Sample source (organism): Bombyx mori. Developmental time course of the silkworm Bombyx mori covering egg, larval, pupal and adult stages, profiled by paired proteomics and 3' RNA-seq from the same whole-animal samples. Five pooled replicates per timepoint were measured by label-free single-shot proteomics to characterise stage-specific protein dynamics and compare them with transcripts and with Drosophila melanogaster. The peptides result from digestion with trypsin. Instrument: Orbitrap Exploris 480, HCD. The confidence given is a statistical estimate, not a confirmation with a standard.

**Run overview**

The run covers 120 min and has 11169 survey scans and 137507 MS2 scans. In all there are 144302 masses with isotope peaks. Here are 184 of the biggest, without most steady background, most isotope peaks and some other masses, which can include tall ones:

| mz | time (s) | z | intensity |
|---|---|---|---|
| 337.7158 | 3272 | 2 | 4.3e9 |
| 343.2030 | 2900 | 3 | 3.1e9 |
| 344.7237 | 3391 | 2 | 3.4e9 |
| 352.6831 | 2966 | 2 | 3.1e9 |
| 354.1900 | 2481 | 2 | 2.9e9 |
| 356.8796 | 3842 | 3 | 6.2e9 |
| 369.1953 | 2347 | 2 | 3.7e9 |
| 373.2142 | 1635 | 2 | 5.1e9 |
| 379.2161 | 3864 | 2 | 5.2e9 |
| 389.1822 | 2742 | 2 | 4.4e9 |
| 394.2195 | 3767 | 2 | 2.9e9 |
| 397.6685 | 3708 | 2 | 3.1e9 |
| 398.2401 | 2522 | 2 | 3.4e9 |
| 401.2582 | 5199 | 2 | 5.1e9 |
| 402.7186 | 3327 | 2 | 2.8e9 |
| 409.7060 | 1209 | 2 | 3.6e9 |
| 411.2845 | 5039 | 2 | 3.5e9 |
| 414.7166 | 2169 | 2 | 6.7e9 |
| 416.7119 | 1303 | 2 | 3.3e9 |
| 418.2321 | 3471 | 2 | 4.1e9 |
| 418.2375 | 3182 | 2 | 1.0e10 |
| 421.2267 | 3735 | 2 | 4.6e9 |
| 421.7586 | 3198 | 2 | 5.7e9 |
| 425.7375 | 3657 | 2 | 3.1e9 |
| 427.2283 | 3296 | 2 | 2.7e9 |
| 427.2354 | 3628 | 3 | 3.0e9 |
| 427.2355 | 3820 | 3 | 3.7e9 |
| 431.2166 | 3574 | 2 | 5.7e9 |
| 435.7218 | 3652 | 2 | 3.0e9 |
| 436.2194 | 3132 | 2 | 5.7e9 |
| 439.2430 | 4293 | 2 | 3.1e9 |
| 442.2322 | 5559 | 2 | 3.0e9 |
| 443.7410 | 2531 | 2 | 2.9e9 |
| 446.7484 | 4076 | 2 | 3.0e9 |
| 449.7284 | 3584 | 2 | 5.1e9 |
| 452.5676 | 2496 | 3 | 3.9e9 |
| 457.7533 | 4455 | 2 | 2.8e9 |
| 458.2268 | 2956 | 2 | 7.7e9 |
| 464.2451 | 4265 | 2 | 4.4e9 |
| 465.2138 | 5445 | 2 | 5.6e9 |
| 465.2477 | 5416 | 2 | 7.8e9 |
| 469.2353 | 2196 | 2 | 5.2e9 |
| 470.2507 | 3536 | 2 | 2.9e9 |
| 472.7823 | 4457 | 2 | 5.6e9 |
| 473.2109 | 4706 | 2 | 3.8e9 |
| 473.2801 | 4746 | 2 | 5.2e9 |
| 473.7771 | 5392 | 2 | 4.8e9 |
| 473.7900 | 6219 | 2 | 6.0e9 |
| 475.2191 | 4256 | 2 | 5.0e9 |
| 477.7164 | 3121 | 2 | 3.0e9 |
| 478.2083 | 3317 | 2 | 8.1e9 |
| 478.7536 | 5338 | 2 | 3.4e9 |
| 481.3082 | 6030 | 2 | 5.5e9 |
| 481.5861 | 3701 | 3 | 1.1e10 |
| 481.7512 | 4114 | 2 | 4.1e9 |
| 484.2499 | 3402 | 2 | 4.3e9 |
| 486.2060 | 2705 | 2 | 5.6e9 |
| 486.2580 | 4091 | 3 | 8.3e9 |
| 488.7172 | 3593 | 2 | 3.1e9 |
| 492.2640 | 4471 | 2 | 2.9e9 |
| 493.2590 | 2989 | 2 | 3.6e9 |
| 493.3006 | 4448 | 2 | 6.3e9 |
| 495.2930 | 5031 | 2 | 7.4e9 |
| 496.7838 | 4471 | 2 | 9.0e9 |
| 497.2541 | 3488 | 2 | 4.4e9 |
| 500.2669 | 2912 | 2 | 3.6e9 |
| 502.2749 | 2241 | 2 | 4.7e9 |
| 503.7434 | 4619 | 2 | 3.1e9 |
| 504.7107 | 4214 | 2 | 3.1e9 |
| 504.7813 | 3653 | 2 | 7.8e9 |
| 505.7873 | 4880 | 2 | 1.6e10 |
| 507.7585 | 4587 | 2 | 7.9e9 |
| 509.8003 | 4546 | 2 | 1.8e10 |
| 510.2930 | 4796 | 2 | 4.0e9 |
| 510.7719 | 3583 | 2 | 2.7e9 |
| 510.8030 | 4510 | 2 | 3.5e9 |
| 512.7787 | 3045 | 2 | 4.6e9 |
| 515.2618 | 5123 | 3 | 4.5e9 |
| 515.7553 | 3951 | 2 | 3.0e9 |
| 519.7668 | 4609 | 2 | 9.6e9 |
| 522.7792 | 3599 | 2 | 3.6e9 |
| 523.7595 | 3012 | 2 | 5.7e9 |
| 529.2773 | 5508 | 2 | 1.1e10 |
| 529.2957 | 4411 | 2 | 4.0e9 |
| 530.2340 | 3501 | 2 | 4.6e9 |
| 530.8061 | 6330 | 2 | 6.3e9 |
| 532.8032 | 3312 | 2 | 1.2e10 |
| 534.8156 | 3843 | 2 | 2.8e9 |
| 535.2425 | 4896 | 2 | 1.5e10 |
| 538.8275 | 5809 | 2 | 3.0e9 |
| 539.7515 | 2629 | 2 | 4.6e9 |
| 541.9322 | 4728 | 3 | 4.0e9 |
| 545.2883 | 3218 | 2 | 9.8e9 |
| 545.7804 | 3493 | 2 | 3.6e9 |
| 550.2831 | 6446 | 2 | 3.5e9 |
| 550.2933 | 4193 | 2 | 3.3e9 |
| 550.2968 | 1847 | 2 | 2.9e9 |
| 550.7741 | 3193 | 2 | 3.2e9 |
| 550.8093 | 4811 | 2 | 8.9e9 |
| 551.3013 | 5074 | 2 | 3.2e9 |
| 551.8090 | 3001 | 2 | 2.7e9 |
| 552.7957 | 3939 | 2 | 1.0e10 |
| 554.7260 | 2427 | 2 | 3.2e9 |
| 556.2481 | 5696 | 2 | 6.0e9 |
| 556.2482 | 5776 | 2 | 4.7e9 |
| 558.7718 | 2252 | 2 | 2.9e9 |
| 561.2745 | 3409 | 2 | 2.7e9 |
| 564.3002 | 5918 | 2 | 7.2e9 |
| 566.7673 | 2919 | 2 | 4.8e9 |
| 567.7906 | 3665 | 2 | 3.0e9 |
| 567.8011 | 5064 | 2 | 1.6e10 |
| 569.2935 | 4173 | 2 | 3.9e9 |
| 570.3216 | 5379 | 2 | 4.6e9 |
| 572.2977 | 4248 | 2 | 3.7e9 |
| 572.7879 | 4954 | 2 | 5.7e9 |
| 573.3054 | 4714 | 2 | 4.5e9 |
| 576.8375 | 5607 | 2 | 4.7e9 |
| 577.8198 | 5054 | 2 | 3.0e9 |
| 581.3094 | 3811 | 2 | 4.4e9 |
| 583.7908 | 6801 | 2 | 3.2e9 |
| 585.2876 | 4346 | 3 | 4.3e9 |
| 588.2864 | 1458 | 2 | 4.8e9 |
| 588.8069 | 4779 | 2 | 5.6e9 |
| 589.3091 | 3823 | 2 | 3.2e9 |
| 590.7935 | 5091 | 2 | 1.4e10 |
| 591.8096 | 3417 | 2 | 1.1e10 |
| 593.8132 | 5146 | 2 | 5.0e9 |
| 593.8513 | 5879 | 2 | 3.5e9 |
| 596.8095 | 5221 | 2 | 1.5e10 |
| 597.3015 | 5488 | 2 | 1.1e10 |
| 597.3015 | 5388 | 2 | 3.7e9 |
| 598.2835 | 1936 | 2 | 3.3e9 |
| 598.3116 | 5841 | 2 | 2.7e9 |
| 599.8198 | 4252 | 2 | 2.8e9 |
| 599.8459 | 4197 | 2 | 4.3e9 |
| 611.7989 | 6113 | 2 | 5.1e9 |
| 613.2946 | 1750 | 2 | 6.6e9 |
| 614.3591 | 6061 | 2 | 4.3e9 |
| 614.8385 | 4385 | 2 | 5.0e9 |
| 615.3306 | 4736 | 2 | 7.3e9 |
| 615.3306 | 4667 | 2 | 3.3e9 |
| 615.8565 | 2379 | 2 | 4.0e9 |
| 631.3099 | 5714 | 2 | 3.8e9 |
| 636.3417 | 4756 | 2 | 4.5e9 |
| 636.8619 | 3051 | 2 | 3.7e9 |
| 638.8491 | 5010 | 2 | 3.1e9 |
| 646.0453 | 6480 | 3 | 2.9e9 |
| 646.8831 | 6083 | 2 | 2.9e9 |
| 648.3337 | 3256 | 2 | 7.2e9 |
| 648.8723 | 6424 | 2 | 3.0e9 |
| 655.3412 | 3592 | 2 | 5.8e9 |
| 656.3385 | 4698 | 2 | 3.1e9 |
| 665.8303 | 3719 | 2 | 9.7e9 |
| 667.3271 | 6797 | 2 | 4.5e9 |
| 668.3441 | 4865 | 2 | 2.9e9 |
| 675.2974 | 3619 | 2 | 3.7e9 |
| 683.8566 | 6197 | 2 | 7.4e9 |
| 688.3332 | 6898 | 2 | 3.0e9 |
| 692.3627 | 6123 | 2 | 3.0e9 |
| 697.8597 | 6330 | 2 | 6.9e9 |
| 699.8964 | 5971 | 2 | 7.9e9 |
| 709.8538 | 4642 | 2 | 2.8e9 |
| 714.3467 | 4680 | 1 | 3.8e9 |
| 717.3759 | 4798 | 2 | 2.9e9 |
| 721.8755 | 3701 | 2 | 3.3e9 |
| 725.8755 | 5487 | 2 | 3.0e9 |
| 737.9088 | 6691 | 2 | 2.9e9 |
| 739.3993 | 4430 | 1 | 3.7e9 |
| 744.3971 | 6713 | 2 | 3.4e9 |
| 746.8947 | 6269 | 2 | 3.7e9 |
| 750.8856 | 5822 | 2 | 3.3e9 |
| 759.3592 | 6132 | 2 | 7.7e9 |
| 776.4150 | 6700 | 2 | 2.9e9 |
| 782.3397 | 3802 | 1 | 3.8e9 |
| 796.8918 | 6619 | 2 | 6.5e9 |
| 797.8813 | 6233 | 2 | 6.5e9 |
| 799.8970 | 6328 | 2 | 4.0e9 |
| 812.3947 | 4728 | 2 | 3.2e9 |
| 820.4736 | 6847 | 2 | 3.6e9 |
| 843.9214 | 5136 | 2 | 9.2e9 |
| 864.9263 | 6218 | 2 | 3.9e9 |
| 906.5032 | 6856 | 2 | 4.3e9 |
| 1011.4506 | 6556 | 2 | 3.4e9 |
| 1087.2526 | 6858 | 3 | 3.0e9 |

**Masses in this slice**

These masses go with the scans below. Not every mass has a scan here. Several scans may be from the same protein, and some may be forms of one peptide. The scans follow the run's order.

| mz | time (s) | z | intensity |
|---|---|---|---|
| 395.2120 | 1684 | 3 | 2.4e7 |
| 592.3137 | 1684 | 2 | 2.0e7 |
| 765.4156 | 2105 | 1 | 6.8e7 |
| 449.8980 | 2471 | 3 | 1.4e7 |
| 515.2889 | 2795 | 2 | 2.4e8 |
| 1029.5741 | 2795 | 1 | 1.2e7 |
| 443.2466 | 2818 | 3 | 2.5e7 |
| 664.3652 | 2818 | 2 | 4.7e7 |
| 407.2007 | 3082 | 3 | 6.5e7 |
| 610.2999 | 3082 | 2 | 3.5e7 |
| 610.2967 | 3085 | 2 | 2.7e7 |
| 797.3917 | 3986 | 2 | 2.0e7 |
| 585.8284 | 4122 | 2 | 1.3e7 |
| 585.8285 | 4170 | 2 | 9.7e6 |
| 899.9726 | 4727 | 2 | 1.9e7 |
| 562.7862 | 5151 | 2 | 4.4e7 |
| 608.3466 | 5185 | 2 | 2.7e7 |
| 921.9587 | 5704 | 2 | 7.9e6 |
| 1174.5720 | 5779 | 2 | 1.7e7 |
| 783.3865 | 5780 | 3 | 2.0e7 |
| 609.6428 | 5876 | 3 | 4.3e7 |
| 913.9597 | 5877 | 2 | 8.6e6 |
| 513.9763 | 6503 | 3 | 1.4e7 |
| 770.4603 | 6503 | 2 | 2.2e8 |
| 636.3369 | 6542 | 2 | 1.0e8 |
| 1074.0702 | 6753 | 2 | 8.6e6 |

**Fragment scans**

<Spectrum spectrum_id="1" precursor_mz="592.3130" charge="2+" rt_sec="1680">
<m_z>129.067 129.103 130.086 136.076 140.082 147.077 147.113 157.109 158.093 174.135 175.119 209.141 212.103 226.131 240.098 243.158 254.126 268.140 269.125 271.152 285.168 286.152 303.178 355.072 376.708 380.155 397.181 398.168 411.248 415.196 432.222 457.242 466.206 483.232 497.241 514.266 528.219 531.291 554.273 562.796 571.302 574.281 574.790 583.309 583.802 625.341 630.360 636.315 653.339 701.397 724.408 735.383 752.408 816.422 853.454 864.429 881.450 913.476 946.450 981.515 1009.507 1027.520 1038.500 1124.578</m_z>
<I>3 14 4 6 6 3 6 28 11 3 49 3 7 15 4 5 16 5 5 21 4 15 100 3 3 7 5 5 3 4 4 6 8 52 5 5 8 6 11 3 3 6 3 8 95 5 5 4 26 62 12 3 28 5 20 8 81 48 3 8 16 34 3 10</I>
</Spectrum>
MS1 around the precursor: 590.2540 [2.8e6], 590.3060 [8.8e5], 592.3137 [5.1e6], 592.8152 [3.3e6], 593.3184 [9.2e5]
Rank 1: RNPDAVVEQR
Posterior probability: 0.99
Fragment annotation:
157.109	y1-H2O
158.093	y1-NH3
175.119	y1
212.103	internal NP
243.158	a2
254.126	b2-NH3
269.125	b5-NH3^2
271.152	b2
285.168	y2-H2O
286.152	y2-NH3
303.178	y2
376.708	b7^2
398.168	internal NPDA
415.196	y3-NH3
432.222	y3
457.242	y8^2
466.206	b4-NH3
483.232	b4
514.266	y9^2
531.291	y4
554.273	b5
583.309	precursor-H2O^2
583.802	precursor-NH3^2
625.341	a6
630.360	y5
636.315	b6-NH3
653.339	b6
701.397	y6
724.408	a7
735.383	b7-NH3
752.408	b7
816.422	y7
853.454	a8
864.429	b8-NH3
881.450	b8
913.476	y8
981.515	a9
1009.507	b9
1027.520	y9

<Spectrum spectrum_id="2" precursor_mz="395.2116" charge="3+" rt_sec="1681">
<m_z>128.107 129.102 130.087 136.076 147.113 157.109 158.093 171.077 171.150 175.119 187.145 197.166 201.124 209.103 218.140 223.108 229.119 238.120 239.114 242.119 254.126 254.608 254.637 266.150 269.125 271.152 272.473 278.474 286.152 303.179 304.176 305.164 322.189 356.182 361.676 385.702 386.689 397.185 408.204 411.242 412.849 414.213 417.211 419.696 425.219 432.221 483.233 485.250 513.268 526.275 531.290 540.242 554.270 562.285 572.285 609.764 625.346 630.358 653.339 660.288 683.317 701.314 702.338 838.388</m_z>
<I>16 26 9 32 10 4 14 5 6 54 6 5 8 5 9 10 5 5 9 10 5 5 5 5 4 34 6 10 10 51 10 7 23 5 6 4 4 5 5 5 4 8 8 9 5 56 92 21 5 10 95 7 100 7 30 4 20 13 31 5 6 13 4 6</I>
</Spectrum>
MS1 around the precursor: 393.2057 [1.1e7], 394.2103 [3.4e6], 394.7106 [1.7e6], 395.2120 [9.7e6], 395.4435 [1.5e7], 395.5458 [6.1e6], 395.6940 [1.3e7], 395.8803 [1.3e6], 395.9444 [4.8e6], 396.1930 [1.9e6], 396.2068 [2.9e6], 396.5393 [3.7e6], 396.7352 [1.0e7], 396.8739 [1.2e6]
Same neutral mass as scan 1, at another charge and at about the same time. The peaks in common include that scan's b4, b5, b6, y1, y2, y3, y4 and y5.
Rank 1: RNPDAVVEQR
Posterior probability: 0.99
Fragment annotation:
157.109	y1-H2O
158.093	y1-NH3
175.119	y1
201.124	internal VE-CO
229.119	internal VE
242.119	b4^2
254.126	b2-NH3
266.150	y4^2
269.125	b5-NH3^2
271.152	b2
286.152	y2-NH3
303.179	y2
305.164	y8^3
414.213	y3-H2O
432.221	y3
483.233	b4
526.275	a5
531.290	y4
554.270	b5
625.346	a6
630.358	y5
653.339	b6

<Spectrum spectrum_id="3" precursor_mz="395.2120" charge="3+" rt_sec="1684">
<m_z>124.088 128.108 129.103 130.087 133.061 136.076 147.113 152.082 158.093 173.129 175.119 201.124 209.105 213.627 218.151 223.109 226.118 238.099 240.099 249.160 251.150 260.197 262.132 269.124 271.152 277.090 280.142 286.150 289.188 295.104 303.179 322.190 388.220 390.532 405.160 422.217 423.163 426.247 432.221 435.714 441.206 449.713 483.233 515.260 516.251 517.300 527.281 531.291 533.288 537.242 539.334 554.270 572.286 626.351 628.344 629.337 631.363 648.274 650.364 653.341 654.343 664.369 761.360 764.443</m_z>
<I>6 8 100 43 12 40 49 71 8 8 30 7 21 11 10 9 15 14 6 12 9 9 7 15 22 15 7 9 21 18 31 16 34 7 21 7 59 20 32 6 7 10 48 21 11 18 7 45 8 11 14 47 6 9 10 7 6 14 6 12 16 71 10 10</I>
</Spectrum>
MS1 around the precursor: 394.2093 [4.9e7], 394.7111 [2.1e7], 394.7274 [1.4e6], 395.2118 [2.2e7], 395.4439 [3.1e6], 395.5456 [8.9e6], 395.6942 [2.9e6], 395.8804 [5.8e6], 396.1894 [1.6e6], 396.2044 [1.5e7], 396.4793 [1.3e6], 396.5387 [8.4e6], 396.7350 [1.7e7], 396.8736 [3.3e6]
Same precursor as scan 2 and at about the same time. The peaks in common include scan 2's b2, b4, b5, b6, y1, y2, y3 and y4.
Rank 1: RNPDAVVEQR
Posterior probability: 0.99
Fragment annotation:
158.093	y1-NH3
175.119	y1
269.124	b5-NH3^2
271.152	b2
286.150	y2-NH3
303.179	y2
432.221	y3
483.233	b4
531.291	y4
537.242	b5-NH3
554.270	b5
653.341	b6

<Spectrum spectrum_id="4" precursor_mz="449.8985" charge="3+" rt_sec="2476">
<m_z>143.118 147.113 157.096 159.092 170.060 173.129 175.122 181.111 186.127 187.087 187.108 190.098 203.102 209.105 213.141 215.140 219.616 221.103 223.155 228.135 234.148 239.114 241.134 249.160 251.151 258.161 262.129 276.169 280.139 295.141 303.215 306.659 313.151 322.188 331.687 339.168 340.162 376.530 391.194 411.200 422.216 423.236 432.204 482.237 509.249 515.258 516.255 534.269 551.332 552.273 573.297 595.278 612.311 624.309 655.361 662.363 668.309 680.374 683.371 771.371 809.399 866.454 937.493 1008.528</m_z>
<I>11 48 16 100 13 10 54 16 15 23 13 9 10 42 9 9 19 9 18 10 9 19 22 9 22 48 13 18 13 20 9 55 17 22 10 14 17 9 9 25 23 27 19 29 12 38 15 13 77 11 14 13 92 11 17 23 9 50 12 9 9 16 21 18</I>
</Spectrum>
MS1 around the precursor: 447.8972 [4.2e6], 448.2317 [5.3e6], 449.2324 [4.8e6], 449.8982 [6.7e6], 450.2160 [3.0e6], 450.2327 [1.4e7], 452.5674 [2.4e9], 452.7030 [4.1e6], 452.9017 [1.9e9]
Rank 1: TTHAAWETFRK
Posterior probability: 0.99
Fragment annotation:
147.113	y1
159.092	immonium W
203.102	b2
276.169	y4^2
280.139	internal HAA
303.215	y2
331.687	y5-H2O^2
340.162	b3
411.200	b4
482.237	b5
534.269	internal ETFR
551.332	y4
573.297	y9^2
662.363	y5-H2O
680.374	y5
866.454	y6
937.493	y7
1008.528	y8

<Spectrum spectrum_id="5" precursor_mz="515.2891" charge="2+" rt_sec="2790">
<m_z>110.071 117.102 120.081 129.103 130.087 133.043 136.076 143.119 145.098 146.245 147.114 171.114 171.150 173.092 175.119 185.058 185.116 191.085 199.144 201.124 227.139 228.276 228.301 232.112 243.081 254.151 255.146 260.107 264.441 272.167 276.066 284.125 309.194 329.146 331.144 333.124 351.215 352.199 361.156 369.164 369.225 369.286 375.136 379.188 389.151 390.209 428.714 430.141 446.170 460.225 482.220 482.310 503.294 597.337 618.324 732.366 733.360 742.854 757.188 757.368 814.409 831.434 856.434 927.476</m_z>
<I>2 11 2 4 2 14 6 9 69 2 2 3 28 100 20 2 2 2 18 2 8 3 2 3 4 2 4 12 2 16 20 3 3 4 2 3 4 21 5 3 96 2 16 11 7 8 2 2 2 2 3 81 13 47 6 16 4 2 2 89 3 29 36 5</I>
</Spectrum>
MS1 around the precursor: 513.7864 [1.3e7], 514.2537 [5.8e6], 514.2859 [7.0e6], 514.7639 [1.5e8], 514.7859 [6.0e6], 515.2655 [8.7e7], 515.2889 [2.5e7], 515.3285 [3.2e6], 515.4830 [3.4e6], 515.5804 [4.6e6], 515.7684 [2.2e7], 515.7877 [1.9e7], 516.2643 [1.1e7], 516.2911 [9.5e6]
Rank 1: VVVNDLGSAR
Posterior probability: 0.99
Fragment annotation:
171.150	a2
175.119	y1
199.144	b2
390.209	y4
503.294	y5
618.324	y6
732.366	y7
814.409	y8-NH3
831.434	y8
Probable co-eluting peptide: TAVC(cam)DIPPR, charge 2, m/z 514.76; its peaks: b2 173.092, y3 369.225, y4 482.310, y5 597.337, y6 757.368, y7 856.434, y8 927.476

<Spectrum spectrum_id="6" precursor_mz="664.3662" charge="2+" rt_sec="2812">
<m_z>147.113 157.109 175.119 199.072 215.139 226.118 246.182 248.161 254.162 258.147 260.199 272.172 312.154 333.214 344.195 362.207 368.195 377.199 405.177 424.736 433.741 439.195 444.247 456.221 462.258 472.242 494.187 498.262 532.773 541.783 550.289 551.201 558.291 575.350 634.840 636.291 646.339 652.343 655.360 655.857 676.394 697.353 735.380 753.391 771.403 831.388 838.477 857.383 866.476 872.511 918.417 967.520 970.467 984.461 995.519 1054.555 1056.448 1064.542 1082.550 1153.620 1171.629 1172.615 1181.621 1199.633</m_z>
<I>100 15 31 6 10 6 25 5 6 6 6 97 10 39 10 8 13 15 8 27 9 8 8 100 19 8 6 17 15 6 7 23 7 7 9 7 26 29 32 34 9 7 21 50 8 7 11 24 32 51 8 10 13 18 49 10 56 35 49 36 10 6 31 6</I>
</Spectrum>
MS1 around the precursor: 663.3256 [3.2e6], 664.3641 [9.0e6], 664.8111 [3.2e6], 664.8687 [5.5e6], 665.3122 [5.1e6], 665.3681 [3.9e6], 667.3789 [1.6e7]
Rank 1: RPSDPVTIESVK
Posterior probability: 0.99
Fragment annotation:
147.113	y1
215.139	internal TI
246.182	y2
254.162	b2
312.154	internal DPV
333.214	y3
368.195	b7-H2O^2
377.199	b7^2
424.736	b8-H2O^2
433.741	b8^2
439.195	b4-NH3
444.247	y4-H2O
456.221	b4
462.258	y4
498.262	b9^2
532.773	b10-H2O^2
541.783	b10^2
652.343	b6
655.360	precursor-H2O^2
655.857	precursor-NH3^2
676.394	y6
735.380	b7-H2O
753.391	b7
838.477	a8
866.476	b8
872.511	y8
967.520	a9
995.519	b9
1054.555	a10
1064.542	b10-H2O
1082.550	b10
1153.620	y11-H2O
1171.629	y11
1181.621	b11

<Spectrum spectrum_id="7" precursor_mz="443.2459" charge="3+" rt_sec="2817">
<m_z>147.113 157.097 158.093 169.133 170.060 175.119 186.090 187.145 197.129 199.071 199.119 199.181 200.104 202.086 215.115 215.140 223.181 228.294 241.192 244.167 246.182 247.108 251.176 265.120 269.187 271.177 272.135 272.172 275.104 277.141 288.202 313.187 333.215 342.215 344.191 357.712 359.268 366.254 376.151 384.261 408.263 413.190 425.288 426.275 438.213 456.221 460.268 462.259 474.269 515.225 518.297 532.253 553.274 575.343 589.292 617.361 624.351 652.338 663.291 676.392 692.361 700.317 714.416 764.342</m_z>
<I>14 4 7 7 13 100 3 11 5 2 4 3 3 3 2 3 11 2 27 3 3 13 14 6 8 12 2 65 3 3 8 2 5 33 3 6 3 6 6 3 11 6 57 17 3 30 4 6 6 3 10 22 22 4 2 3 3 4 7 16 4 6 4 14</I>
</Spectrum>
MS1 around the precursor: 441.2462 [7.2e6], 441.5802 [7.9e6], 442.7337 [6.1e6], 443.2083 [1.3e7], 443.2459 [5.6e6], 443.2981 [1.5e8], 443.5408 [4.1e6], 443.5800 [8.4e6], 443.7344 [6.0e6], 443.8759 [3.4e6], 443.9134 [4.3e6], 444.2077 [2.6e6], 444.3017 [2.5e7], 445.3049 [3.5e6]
The same neutral mass as scan 6, at another charge and at about the same time. Recurring here: that scan's b4, b6, y1, y2, y3, y4 and y6.
Rank 1: RPSDPVTIESVK
Posterior probability: 0.99
Fragment annotation:
147.113	y1
246.182	y2
277.141	b5^2
333.215	y3
438.213	b4-H2O
456.221	b4
462.259	y4
553.274	b5
575.343	y5
624.351	a6
652.338	b6
676.392	y6

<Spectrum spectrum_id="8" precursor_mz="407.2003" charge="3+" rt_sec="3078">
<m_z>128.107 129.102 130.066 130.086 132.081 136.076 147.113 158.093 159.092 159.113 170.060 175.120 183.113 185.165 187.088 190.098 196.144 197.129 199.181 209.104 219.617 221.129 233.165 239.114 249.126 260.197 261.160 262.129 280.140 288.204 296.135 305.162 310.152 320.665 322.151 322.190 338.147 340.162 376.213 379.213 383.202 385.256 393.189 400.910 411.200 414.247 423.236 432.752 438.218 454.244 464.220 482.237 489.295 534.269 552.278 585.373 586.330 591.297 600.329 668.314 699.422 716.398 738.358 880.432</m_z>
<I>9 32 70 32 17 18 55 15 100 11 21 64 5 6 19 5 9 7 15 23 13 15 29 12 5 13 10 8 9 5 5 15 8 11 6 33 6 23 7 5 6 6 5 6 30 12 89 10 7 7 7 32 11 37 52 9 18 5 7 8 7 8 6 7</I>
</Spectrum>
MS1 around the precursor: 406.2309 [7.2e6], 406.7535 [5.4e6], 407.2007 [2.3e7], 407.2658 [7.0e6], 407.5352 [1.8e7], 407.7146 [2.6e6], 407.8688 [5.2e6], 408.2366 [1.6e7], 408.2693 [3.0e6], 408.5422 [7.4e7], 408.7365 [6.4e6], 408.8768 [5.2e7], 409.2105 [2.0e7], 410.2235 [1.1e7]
Against scan 4, the neutral mass is about 128.09 Da lighter. The peaks in common include scan 4's b3, b4 and b5. Moved by the same mass: that scan's y2 to 175.120 (y1 here), y4 to 423.236 (y3 here), y5 to 552.278 (y4 here), y6 to 738.358 (y5 here), y8 to 880.432 (y7 here).
Rank 1: TTHAAWETFR
Posterior probability: 0.99
Fragment annotation:
158.093	y1-NH3
159.092	immonium W
175.120	y1
209.104	internal HA
221.129	internal TF-CO
239.114	internal TH
249.126	internal TF
280.140	internal HAA
305.162	y2-NH3
310.152	internal THA
322.151	b3-H2O
322.190	y2
340.162	b3
383.202	a4
393.189	b4-H2O
411.200	b4
423.236	y3
454.244	a5
482.237	b5
534.269	y4-H2O
552.278	y4
668.314	b6
738.358	y5
880.432	y7

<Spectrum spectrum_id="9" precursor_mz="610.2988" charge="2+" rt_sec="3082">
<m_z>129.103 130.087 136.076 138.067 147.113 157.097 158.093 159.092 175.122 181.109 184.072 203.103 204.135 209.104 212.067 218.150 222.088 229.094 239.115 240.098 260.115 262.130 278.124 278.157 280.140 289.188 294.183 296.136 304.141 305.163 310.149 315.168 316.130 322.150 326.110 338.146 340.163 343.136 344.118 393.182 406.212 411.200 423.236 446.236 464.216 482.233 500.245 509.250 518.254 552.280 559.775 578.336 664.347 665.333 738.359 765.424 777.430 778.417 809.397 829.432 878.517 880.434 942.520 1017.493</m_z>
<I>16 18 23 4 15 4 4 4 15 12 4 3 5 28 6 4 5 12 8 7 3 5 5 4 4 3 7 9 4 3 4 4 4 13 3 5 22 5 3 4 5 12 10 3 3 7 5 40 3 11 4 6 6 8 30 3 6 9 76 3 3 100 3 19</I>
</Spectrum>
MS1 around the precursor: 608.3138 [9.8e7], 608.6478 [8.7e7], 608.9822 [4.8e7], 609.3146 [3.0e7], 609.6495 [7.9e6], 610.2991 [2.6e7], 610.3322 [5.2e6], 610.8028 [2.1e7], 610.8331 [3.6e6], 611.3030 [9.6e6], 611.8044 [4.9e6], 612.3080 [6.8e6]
The same neutral mass as scan 8, at another charge and at about the same time. Shared peaks include that scan's b3, b4, b5, y1, y3, y4, y5 and y7.
Rank 1: TTHAAWETFR
Posterior probability: 0.99
Fragment annotation:
158.093	y1-NH3
159.092	immonium W
175.122	y1
181.109	internal HA-CO
203.103	b2
209.104	internal HA
239.115	internal TH
280.140	internal HAA
305.163	y2-NH3
310.149	internal THA
316.130	internal WE
322.150	b3-H2O
340.163	b3
406.212	y3-NH3
411.200	b4
423.236	y3
482.233	b5
500.245	y8-H2O^2
509.250	y8^2
552.280	y4
559.775	y9^2
738.359	y5
809.397	y6
880.434	y7
1017.493	y8

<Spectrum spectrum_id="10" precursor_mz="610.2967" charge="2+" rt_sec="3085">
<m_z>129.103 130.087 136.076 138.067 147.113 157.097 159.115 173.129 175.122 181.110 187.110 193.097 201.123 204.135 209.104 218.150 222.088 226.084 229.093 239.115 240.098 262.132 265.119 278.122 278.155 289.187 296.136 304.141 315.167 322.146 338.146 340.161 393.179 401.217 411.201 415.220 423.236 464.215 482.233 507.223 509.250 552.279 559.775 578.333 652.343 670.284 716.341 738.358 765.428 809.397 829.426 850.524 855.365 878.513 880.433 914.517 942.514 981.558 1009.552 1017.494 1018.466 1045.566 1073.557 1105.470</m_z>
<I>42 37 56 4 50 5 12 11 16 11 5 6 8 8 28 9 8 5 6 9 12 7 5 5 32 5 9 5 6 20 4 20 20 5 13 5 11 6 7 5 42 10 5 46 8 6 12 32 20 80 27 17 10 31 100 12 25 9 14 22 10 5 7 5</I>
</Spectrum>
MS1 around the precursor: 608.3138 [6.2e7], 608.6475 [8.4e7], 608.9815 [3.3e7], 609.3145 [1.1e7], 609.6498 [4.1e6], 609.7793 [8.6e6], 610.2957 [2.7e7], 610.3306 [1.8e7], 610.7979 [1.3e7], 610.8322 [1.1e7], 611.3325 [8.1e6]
Same neutral mass as scan 8, at another charge and at about the same time. Shared peaks include scan 8's b3, b4, b5, y1, y3, y4, y5 and y7.
Rank 1: TTHAAWETFR
Posterior probability: 0.99
Fragment annotation:
175.122	y1
340.161	b3
411.201	b4
423.236	y3
482.233	b5
509.250	y8^2
552.279	y4
559.775	y9^2
738.358	y5
809.397	y6
880.433	y7
1017.494	y8

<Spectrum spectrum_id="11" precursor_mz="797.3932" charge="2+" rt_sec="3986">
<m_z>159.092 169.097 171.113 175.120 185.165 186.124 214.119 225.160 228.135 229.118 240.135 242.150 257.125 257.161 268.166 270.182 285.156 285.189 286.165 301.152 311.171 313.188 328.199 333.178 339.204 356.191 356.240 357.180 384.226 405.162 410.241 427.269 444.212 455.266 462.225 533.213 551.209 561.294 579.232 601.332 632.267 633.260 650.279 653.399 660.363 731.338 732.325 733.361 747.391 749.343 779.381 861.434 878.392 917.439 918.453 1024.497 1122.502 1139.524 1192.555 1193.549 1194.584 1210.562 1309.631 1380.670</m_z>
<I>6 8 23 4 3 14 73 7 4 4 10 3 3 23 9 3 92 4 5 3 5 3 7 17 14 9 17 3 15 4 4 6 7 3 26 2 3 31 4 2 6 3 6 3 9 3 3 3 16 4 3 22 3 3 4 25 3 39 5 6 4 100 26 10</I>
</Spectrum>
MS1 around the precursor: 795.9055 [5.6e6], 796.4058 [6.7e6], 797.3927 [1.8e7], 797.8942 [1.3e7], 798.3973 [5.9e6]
Rank 1: GGVAVADYNSVVEGEK
Posterior probability: 0.99
Fragment annotation:
171.113	internal VA
186.124	a3
214.119	b3
228.135	internal GVA
229.118	internal VE
242.150	internal AVA
257.161	a4
270.182	internal VAV
285.156	b4
301.152	internal NSV
333.178	y3
357.180	internal AVAD
384.226	b5
427.269	a6
444.212	y4-H2O
455.266	b6
462.225	y4
561.294	y5
660.363	y6
733.361	b8
747.391	y7
861.434	y8
1024.497	y9
1122.502	y10-NH3
1139.524	y10
1192.555	y11-H2O
1193.549	y11-H2O isotope
1210.562	y11
1309.631	y12
1380.670	y13

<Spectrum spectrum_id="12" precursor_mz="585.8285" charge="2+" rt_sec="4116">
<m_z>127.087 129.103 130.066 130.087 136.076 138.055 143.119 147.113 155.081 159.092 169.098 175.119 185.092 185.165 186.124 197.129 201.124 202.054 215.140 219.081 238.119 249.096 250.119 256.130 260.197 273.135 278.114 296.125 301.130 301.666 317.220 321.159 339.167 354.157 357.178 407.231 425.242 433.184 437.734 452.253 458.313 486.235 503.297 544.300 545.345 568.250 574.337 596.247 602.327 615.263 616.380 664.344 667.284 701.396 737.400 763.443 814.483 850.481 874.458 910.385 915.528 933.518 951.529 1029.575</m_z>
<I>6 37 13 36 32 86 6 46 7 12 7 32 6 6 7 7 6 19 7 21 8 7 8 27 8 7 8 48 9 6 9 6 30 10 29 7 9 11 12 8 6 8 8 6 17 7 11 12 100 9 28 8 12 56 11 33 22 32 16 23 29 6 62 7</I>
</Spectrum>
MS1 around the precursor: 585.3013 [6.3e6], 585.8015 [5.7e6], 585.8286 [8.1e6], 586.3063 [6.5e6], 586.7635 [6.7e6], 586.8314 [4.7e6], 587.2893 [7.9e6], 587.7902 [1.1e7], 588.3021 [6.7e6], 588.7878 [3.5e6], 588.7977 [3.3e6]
Rank 1: (ac)-VNTIVPTAASR
Posterior probability: 0.85
Fragment annotation:
175.119	y1
238.119	b2-H2O
256.130	b2
301.666	y6^2
339.167	b3-H2O
357.178	b3
452.253	b4-H2O
602.327	y6
701.396	y7
814.483	y8
915.528	y9
1029.575	y10

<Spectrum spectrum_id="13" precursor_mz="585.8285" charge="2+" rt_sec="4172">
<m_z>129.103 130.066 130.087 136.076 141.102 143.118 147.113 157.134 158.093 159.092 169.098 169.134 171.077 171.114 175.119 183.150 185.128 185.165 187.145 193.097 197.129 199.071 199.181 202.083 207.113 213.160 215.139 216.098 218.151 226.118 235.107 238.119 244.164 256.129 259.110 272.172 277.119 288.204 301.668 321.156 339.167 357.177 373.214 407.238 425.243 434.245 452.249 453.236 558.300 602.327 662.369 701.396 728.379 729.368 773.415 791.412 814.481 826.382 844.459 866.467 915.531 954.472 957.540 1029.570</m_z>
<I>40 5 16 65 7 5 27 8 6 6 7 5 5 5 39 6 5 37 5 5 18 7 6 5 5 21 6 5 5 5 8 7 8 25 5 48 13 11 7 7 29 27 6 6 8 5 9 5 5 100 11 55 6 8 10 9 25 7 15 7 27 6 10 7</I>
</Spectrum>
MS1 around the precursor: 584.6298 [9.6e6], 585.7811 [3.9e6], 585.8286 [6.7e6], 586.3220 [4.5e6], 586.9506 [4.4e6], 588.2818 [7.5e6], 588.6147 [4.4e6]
The same precursor as scan 12. Shared peaks include scan 12's b3, y1, y6, y6^2, y7, y8, y9 and y10.
Rank 1: (ac)-VNTIVPTAASR
Posterior probability: 0.85
Fragment annotation:
158.093	y1-NH3
175.119	y1
238.119	b2-H2O
256.129	b2
301.668	y6^2
339.167	b3-H2O
357.177	b3
452.249	b4-H2O
453.236	b4-NH3
602.327	y6
701.396	y7
814.481	y8
915.531	y9
1029.570	y10

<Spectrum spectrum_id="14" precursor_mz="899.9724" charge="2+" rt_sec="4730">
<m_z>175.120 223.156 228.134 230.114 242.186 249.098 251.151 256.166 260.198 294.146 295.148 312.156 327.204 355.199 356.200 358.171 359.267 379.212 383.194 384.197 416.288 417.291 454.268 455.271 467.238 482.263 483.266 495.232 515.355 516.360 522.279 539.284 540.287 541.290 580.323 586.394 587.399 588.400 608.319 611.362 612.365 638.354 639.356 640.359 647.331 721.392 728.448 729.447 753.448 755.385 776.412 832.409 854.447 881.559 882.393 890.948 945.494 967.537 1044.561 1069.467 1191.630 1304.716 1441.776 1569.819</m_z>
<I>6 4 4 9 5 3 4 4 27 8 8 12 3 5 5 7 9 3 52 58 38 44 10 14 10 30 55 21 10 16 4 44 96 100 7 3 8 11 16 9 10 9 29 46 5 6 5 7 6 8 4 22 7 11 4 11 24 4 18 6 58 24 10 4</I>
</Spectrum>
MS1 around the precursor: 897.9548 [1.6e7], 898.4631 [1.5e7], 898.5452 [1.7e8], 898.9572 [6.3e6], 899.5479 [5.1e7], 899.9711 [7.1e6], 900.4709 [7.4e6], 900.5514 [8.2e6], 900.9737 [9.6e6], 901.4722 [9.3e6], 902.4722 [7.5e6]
Rank 1: TQQHIFVLGQGGFGGPR
Posterior probability: 0.99
Fragment annotation:
175.120	y1
230.114	b2
358.171	b3
379.212	internal QHI
467.238	a4
495.232	b4
580.323	a5
608.319	b5
647.331	y7
721.392	y14^2
755.385	b6
832.409	y9
854.447	b7
945.494	y10
967.537	b8
1044.561	y11
1191.630	y12
1304.716	y13
1441.776	y14
1569.819	y15

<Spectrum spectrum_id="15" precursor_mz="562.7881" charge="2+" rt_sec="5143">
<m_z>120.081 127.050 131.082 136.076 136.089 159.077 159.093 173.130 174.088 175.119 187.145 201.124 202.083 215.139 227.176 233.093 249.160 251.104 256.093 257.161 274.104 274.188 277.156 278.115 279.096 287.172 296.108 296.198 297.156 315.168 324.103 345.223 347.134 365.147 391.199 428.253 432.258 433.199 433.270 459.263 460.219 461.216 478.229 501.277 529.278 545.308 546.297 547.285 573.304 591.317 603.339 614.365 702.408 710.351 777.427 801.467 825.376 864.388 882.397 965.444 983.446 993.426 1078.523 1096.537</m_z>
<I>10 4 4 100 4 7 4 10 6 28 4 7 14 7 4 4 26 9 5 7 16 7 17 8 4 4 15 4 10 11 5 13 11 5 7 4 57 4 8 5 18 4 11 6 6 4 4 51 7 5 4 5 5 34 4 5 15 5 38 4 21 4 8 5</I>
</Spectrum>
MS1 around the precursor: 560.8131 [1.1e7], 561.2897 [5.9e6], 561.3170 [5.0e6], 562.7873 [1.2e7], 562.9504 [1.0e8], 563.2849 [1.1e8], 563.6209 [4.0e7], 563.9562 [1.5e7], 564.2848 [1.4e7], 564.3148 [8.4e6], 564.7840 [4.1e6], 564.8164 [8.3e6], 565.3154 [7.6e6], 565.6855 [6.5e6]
Rank 1: no confident match
Part of the spectrum fits: LYNSILTGDYDSAVR, charge 3, m/z 562.95; its peaks: y1 175.119, y2 274.188, b2 277.156, y3 345.223, b3 391.199, y4 432.258, b4 478.229, y5 547.285, b5 591.317, y6 710.351, y7 825.376, y8 882.397, y9 983.446

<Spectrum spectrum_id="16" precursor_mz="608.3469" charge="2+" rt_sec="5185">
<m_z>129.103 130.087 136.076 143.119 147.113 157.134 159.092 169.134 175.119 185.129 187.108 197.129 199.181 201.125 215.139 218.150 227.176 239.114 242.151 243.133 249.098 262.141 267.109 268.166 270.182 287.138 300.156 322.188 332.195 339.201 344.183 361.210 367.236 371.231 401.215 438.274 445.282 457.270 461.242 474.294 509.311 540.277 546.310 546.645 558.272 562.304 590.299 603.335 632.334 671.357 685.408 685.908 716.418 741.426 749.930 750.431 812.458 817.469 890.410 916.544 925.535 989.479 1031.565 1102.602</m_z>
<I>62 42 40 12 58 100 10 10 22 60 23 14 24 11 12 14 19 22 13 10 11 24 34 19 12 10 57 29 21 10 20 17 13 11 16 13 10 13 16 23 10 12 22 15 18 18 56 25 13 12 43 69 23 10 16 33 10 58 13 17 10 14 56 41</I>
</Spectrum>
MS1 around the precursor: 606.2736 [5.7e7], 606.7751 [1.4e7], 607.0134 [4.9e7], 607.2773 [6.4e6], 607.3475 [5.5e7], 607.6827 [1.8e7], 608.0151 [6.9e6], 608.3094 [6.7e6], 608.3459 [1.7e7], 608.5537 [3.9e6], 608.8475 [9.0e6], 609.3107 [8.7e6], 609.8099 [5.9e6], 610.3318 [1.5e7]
Rank 1: IADVTLELVDK
Posterior probability: 0.99
Fragment annotation:
129.103	y1-H2O
130.087	y1-NH3
147.113	y1
157.134	a2
185.129	b2
197.129	internal TL-H2O
201.125	internal VT
215.139	internal TL
243.133	internal LE
262.141	y2
300.156	b3
344.183	y3-NH3
361.210	y3
457.270	y4-NH3
474.294	y4
603.335	y5
716.418	y6
817.469	y7
916.544	y8
1031.565	y9
1102.602	y10

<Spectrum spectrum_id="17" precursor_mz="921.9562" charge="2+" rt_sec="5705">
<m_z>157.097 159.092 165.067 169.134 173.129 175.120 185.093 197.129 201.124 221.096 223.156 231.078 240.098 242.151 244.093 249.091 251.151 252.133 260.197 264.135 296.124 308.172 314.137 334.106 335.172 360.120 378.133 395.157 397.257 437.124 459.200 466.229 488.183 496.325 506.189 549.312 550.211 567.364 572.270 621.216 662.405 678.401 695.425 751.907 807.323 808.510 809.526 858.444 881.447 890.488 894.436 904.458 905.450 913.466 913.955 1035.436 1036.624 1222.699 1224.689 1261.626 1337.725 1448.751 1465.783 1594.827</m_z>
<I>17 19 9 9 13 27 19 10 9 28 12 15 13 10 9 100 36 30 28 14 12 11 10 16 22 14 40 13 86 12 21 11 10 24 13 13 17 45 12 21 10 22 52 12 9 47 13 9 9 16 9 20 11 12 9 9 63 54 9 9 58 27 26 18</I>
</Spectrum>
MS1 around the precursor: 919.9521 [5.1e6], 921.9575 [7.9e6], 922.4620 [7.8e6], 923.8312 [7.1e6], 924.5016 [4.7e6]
Rank 1: M(ox)TEQDWDLIQAVHLK
Posterior probability: 0.99
Fragment annotation:
159.092	immonium W
185.093	b2-CH4SO
221.096	a2
223.156	internal HL-CO
231.078	b2-H2O
242.151	internal IQ
244.093	internal QD
249.091	b2
251.151	internal HL
260.197	y2
308.172	internal AVH
314.137	b3-CH4SO
360.120	b3-H2O
378.133	b3
397.257	y3
488.183	b4-H2O
496.325	y4
506.189	b4
567.364	y5
621.216	b5
678.401	y6-NH3
695.425	y6
808.510	y7
1036.624	y9
1222.699	y10
1337.725	y11
1448.751	y12-NH3
1465.783	y12
1594.827	y13

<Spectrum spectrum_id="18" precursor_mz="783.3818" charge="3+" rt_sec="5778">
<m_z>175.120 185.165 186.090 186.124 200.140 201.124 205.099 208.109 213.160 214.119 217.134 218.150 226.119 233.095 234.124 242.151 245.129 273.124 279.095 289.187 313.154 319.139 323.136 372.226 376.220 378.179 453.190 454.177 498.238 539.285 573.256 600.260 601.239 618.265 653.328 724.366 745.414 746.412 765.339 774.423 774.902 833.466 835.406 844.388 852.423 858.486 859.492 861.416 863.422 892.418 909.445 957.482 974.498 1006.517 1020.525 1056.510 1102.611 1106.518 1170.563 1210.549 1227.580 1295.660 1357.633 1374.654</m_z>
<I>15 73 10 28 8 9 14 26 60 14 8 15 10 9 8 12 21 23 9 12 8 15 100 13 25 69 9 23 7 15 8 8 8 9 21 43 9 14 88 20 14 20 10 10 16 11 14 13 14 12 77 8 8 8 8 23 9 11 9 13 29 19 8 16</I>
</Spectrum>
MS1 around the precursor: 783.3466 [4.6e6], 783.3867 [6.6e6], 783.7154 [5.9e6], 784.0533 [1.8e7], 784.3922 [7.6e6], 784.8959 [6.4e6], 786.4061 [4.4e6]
Rank 1: IVMTSSNAGLFGNFGQANYSAAK
Posterior probability: 0.99
Fragment annotation:
185.165	a2
186.090	internal NA
200.140	y2-H2O
201.124	y2-NH3
205.099	internal FG
213.160	b2
218.150	y2
233.095	internal MT
242.151	internal AGL
289.187	y3
319.139	internal FGN
376.220	y4
539.285	y5
653.328	y6
724.366	y7
844.388	b9-NH3
852.423	y8
861.416	b9
892.418	y9-NH3
909.445	y9
957.482	b10-NH3
974.498	b10
1056.510	y10
1170.563	y11
1210.549	y12-NH3
1227.580	y12
1357.633	y13-NH3
1374.654	y13

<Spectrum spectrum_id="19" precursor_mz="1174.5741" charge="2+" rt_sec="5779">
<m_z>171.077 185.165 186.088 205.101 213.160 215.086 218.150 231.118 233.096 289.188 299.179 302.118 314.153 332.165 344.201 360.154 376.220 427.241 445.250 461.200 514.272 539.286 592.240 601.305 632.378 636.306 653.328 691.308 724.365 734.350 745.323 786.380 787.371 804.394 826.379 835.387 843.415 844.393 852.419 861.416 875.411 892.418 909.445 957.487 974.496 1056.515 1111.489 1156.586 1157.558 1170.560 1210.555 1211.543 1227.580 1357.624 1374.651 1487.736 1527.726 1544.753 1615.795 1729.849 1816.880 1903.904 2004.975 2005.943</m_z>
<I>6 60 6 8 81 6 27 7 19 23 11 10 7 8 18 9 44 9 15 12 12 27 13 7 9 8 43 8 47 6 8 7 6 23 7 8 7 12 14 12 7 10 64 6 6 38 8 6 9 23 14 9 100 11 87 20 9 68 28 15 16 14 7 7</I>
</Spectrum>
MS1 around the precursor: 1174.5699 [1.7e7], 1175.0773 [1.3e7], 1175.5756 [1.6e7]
The same neutral mass as scan 18, at another charge and at about the same time. Shared peaks include that scan's y6, y7, y8, y9, y10, y11, y12 and y13.
Rank 1: IVMTSSNAGLFGNFGQANYSAAK
Posterior probability: 0.99
Fragment annotation:
185.165	a2
186.088	internal NA
205.101	internal MT-CO
213.160	b2
215.086	internal MT-H2O
218.150	y2
231.118	internal VM
233.096	internal MT
289.188	y3
314.153	internal VMT-H2O
332.165	internal VMT
344.201	b3
360.154	internal SSNA
376.220	y4
427.241	b4-H2O
445.250	b4
514.272	b5-H2O
539.286	y5
601.305	b6-H2O
636.306	y6-NH3
653.328	y6
724.365	y7
786.380	b8-H2O
787.371	b8-NH3
804.394	b8
844.393	b9-NH3
852.419	y8
861.416	b9
892.418	y9-NH3
909.445	y9
974.496	b10
1056.515	y10
1170.560	y11
1210.555	y12-NH3
1227.580	y12
1357.624	y13-NH3
1374.651	y13
1487.736	y14
1527.726	y15-NH3
1544.753	y15
1615.795	y16
1729.849	y17
1816.880	y18
1903.904	y19

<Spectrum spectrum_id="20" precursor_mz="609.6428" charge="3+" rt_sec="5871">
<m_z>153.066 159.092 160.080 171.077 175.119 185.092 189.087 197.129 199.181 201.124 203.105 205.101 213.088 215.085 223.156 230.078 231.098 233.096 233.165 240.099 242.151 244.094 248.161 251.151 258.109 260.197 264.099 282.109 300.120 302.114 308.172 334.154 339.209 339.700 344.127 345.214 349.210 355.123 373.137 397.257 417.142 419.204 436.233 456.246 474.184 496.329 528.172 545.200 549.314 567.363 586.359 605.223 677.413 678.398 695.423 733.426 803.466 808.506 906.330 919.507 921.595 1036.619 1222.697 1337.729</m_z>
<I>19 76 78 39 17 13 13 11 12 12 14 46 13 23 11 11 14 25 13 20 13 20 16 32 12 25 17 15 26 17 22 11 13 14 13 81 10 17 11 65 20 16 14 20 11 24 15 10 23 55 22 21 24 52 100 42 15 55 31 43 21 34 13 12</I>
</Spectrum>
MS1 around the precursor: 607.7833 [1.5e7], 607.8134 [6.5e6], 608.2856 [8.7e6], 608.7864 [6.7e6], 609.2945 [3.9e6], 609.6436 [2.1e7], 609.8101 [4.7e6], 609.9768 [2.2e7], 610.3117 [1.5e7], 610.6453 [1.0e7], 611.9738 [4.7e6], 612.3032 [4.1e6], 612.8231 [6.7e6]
Compared with scan 17, the neutral mass is about 15.99 Da lighter. Recurring here: scan 17's y3, y4, y5, y6, y7, y9, y10 and y11. Shifted by that mass: scan 17's b2 to 233.096, b5 to 605.223.
Rank 1: MTEQDWDLIQAVHLK
Posterior probability: 0.99
Fragment annotation:
159.092	immonium W
203.105	internal TE-CO
205.101	a2
213.088	internal TE-H2O
215.085	b2-H2O
223.156	internal HL-CO
231.098	internal TE
233.096	b2
240.099	internal EQ-H2O
242.151	internal IQ
244.094	internal QD
251.151	internal HL
258.109	internal EQ
260.197	y2
302.114	internal DW
308.172	internal AVH
339.700	y6-NH3^2
344.127	b3-H2O
355.123	internal EQD-H2O
373.137	internal EQD
397.257	y3
417.142	internal DWD
436.233	internal QAVH
474.184	internal TEQD
496.329	y4
545.200	internal QDWD
567.363	y5
605.223	b5
678.398	y6-NH3
695.423	y6
808.506	y7
906.330	b7
921.595	y8
1036.619	y9
1222.697	y10
1337.729	y11

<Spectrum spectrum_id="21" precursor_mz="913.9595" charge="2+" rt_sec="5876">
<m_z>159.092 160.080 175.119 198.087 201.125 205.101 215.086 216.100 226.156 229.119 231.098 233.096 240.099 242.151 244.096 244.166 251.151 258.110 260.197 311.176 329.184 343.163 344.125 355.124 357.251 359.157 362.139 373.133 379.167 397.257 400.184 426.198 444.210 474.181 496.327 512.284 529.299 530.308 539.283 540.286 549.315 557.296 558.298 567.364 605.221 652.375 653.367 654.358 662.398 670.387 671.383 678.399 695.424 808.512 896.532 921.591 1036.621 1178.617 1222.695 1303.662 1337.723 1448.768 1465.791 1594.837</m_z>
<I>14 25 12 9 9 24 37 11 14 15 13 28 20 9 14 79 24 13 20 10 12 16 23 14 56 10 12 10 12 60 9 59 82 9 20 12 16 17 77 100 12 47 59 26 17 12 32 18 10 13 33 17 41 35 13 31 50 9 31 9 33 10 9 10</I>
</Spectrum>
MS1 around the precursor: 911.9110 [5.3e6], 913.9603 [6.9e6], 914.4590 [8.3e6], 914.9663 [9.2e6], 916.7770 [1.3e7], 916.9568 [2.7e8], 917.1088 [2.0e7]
Same neutral mass as scan 20, at another charge and at about the same time. Recurring here: scan 20's y4, y5, y6, y7, y8, y9, y10 and y11.
Rank 1: MTEQDWDLIQAVHLK
Posterior probability: 0.99
Fragment annotation:
159.092	immonium W
205.101	a2
215.086	b2-H2O
233.096	b2
260.197	y2
344.125	b3-H2O
359.157	internal TEQ
362.139	b3
397.257	y3
474.181	internal TEQD
496.327	y4
567.364	y5
605.221	b5
678.399	y6-NH3
695.424	y6
808.512	y7
921.591	y8
1036.621	y9
1222.695	y10
1337.723	y11
1448.768	y12-NH3
1465.791	y12
1594.837	y13

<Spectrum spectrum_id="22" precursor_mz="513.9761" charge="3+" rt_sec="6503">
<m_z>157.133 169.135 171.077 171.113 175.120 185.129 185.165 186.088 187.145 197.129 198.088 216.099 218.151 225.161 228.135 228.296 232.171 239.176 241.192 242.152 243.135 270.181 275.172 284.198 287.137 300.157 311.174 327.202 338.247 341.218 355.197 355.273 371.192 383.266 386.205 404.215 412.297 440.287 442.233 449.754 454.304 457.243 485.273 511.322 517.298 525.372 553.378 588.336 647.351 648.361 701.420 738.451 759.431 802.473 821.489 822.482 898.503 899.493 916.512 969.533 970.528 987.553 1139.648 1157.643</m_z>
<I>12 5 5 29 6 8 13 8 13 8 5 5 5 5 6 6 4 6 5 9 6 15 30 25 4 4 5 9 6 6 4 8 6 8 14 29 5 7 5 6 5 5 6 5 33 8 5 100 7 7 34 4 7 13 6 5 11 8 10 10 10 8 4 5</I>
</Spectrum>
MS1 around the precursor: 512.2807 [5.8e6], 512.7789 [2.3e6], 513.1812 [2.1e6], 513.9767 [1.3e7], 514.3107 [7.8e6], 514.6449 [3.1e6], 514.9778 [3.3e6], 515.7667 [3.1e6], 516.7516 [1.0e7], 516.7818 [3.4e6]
Rank 1: LGLVGLANTLAIEGAK
Posterior probability: 0.99
Fragment annotation:
157.133	internal LA-CO
171.113	b2
185.129	internal LA
186.088	internal AN
198.088	internal NT-H2O
216.099	internal NT
218.151	y2
242.152	internal GLA
243.135	internal IE
270.181	internal GLV
275.172	y3
284.198	b3
287.137	internal ANT
300.157	internal IEG
327.202	internal GLVG
341.218	internal VGLA
355.273	a4
371.192	internal AIEG
383.266	b4
386.205	y4-H2O
404.215	y4
440.287	b5
449.754	y9-H2O^2
485.273	y10-H2O^2
517.298	y5
553.378	b6
588.336	y6
701.420	y7
738.451	b8
802.473	y8
821.489	b9-H2O
822.482	b9-NH3
898.503	y9-H2O
899.493	y9-NH3
916.512	y9
969.533	y10-H2O
970.528	y10-NH3
987.553	y10
1139.648	y12-H2O

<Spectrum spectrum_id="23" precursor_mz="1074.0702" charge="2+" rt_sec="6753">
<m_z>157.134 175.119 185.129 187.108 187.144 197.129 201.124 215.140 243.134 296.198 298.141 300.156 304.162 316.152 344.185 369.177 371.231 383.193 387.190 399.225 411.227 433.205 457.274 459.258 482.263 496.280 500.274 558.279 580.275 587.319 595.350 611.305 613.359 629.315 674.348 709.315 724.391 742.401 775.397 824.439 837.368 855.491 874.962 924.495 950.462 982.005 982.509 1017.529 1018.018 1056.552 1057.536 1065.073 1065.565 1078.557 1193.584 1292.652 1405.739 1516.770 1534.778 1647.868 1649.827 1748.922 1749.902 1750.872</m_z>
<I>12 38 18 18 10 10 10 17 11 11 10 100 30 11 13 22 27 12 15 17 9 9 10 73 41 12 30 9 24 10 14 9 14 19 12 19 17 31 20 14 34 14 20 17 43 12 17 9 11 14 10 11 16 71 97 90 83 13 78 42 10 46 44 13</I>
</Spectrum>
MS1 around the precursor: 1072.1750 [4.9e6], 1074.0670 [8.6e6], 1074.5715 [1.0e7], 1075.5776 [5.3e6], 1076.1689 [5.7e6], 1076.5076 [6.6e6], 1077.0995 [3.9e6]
Compared with scan 16, this peptide measures about 931.45 Da heavier. Recurring here: that scan's b2 and b3. Shifted by that mass: that scan's y1 to 1078.557 (y8 here), y2 to 1193.584 (y9 here), y3 to 1292.652 (y10 here), y4 to 1405.739 (y11 here), y5 to 1534.778 (y12 here).
Rank 1: IADVTLELVDKLQEFEER
Posterior probability: 0.99
Fragment annotation:
157.134	a2
175.119	y1
185.129	b2
187.144	internal TL-CO
197.129	internal TL-H2O
201.124	internal VT
215.140	internal TL
243.134	internal LE
298.141	internal DVT-H2O
300.156	b3
304.162	y2
316.152	internal DVT
344.185	internal TLE
371.231	a4
387.190	internal ADVT
399.225	b4
433.205	y3
482.263	b5-H2O
500.274	b5
580.275	y4
595.350	b6-H2O
613.359	b6
709.315	y5
724.391	b7-H2O
742.401	b7
824.439	y13^2
855.491	b8
874.962	y14^2
924.495	y15^2
950.462	y7
982.005	y16^2
982.509	y16^2 isotope
1017.529	y17^2
1065.073	precursor-H2O^2
1065.565	precursor-NH3^2
1078.557	y8
1193.584	y9
1292.652	y10
1405.739	y11
1516.770	y12-H2O
1534.778	y12
1647.868	y13
1748.922	y14

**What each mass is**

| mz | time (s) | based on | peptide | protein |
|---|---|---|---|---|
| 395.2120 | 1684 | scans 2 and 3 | RNPDAVVEQR | Peroxisomal multifunctional enzyme type 2 (A0A8R2AN00) |
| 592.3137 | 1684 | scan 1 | RNPDAVVEQR | Peroxisomal multifunctional enzyme type 2 (A0A8R2AN00) |
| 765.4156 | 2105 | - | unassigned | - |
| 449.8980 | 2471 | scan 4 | TTHAAWETFRK | Peroxisomal multifunctional enzyme type 2 (A0A8R2AN00) |
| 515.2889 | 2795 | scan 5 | VVVNDLGSAR | Peroxisomal multifunctional enzyme type 2 (A0A8R2AN00) |
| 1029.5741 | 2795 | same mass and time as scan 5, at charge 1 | VVVNDLGSAR | Peroxisomal multifunctional enzyme type 2 (A0A8R2AN00) |
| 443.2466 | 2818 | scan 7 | RPSDPVTIESVK | Peroxisomal multifunctional enzyme type 2 (A0A8R2AN00) |
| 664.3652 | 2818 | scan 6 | RPSDPVTIESVK | Peroxisomal multifunctional enzyme type 2 (A0A8R2AN00) |
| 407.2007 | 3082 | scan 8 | TTHAAWETFR | Peroxisomal multifunctional enzyme type 2 (A0A8R2AN00) |
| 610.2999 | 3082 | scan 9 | TTHAAWETFR | Peroxisomal multifunctional enzyme type 2 (A0A8R2AN00) |
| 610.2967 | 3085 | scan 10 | TTHAAWETFR | Peroxisomal multifunctional enzyme type 2 (A0A8R2AN00) |
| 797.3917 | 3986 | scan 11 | GGVAVADYNSVVEGEK | Peroxisomal multifunctional enzyme type 2 (A0A8R2AN00) |
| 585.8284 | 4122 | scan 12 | (ac)-VNTIVPTAASR | Peroxisomal multifunctional enzyme type 2 (A0A8R2AN00) |
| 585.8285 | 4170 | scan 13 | (ac)-VNTIVPTAASR | Peroxisomal multifunctional enzyme type 2 (A0A8R2AN00) |
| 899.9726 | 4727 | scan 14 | TQQHIFVLGQGGFGGPR | Peroxisomal multifunctional enzyme type 2 (A0A8R2AN00) |
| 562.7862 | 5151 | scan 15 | unassigned | - |
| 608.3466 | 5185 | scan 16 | IADVTLELVDK | Peroxisomal multifunctional enzyme type 2 (A0A8R2AN00) |
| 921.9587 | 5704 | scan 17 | M(ox)TEQDWDLIQAVHLK | Peroxisomal multifunctional enzyme type 2 (A0A8R2AN00) |
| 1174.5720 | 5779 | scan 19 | IVMTSSNAGLFGNFGQANYSAAK | Peroxisomal multifunctional enzyme type 2 (A0A8R2AN00) |
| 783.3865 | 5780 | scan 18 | IVMTSSNAGLFGNFGQANYSAAK | Peroxisomal multifunctional enzyme type 2 (A0A8R2AN00) |
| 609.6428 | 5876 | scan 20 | MTEQDWDLIQAVHLK | Peroxisomal multifunctional enzyme type 2 (A0A8R2AN00) |
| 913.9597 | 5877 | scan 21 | MTEQDWDLIQAVHLK | Peroxisomal multifunctional enzyme type 2 (A0A8R2AN00) |
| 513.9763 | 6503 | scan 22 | LGLVGLANTLAIEGAK | Peroxisomal multifunctional enzyme type 2 (A0A8R2AN00) |
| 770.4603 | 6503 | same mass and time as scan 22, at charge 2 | LGLVGLANTLAIEGAK | Peroxisomal multifunctional enzyme type 2 (A0A8R2AN00) |
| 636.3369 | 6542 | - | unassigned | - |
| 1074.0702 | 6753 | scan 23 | IADVTLELVDKLQEFEER | Peroxisomal multifunctional enzyme type 2 (A0A8R2AN00) |

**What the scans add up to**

- Scans 1, 2, 3, 4, 5, 6, 7, 8, 9, 10, 11, 12, 13, 14, 16, 17, 18, 19, 20, 21, 22 and 23: 13 peptides of Peroxisomal multifunctional enzyme type 2 (101745499, A0A8R2AN00). These scans cover residues 35-44, 64-79, 109-123, 128-138, 144-182, 187-197, 258-269, 287-304, 440-456 and 470-479 of its 722 residues.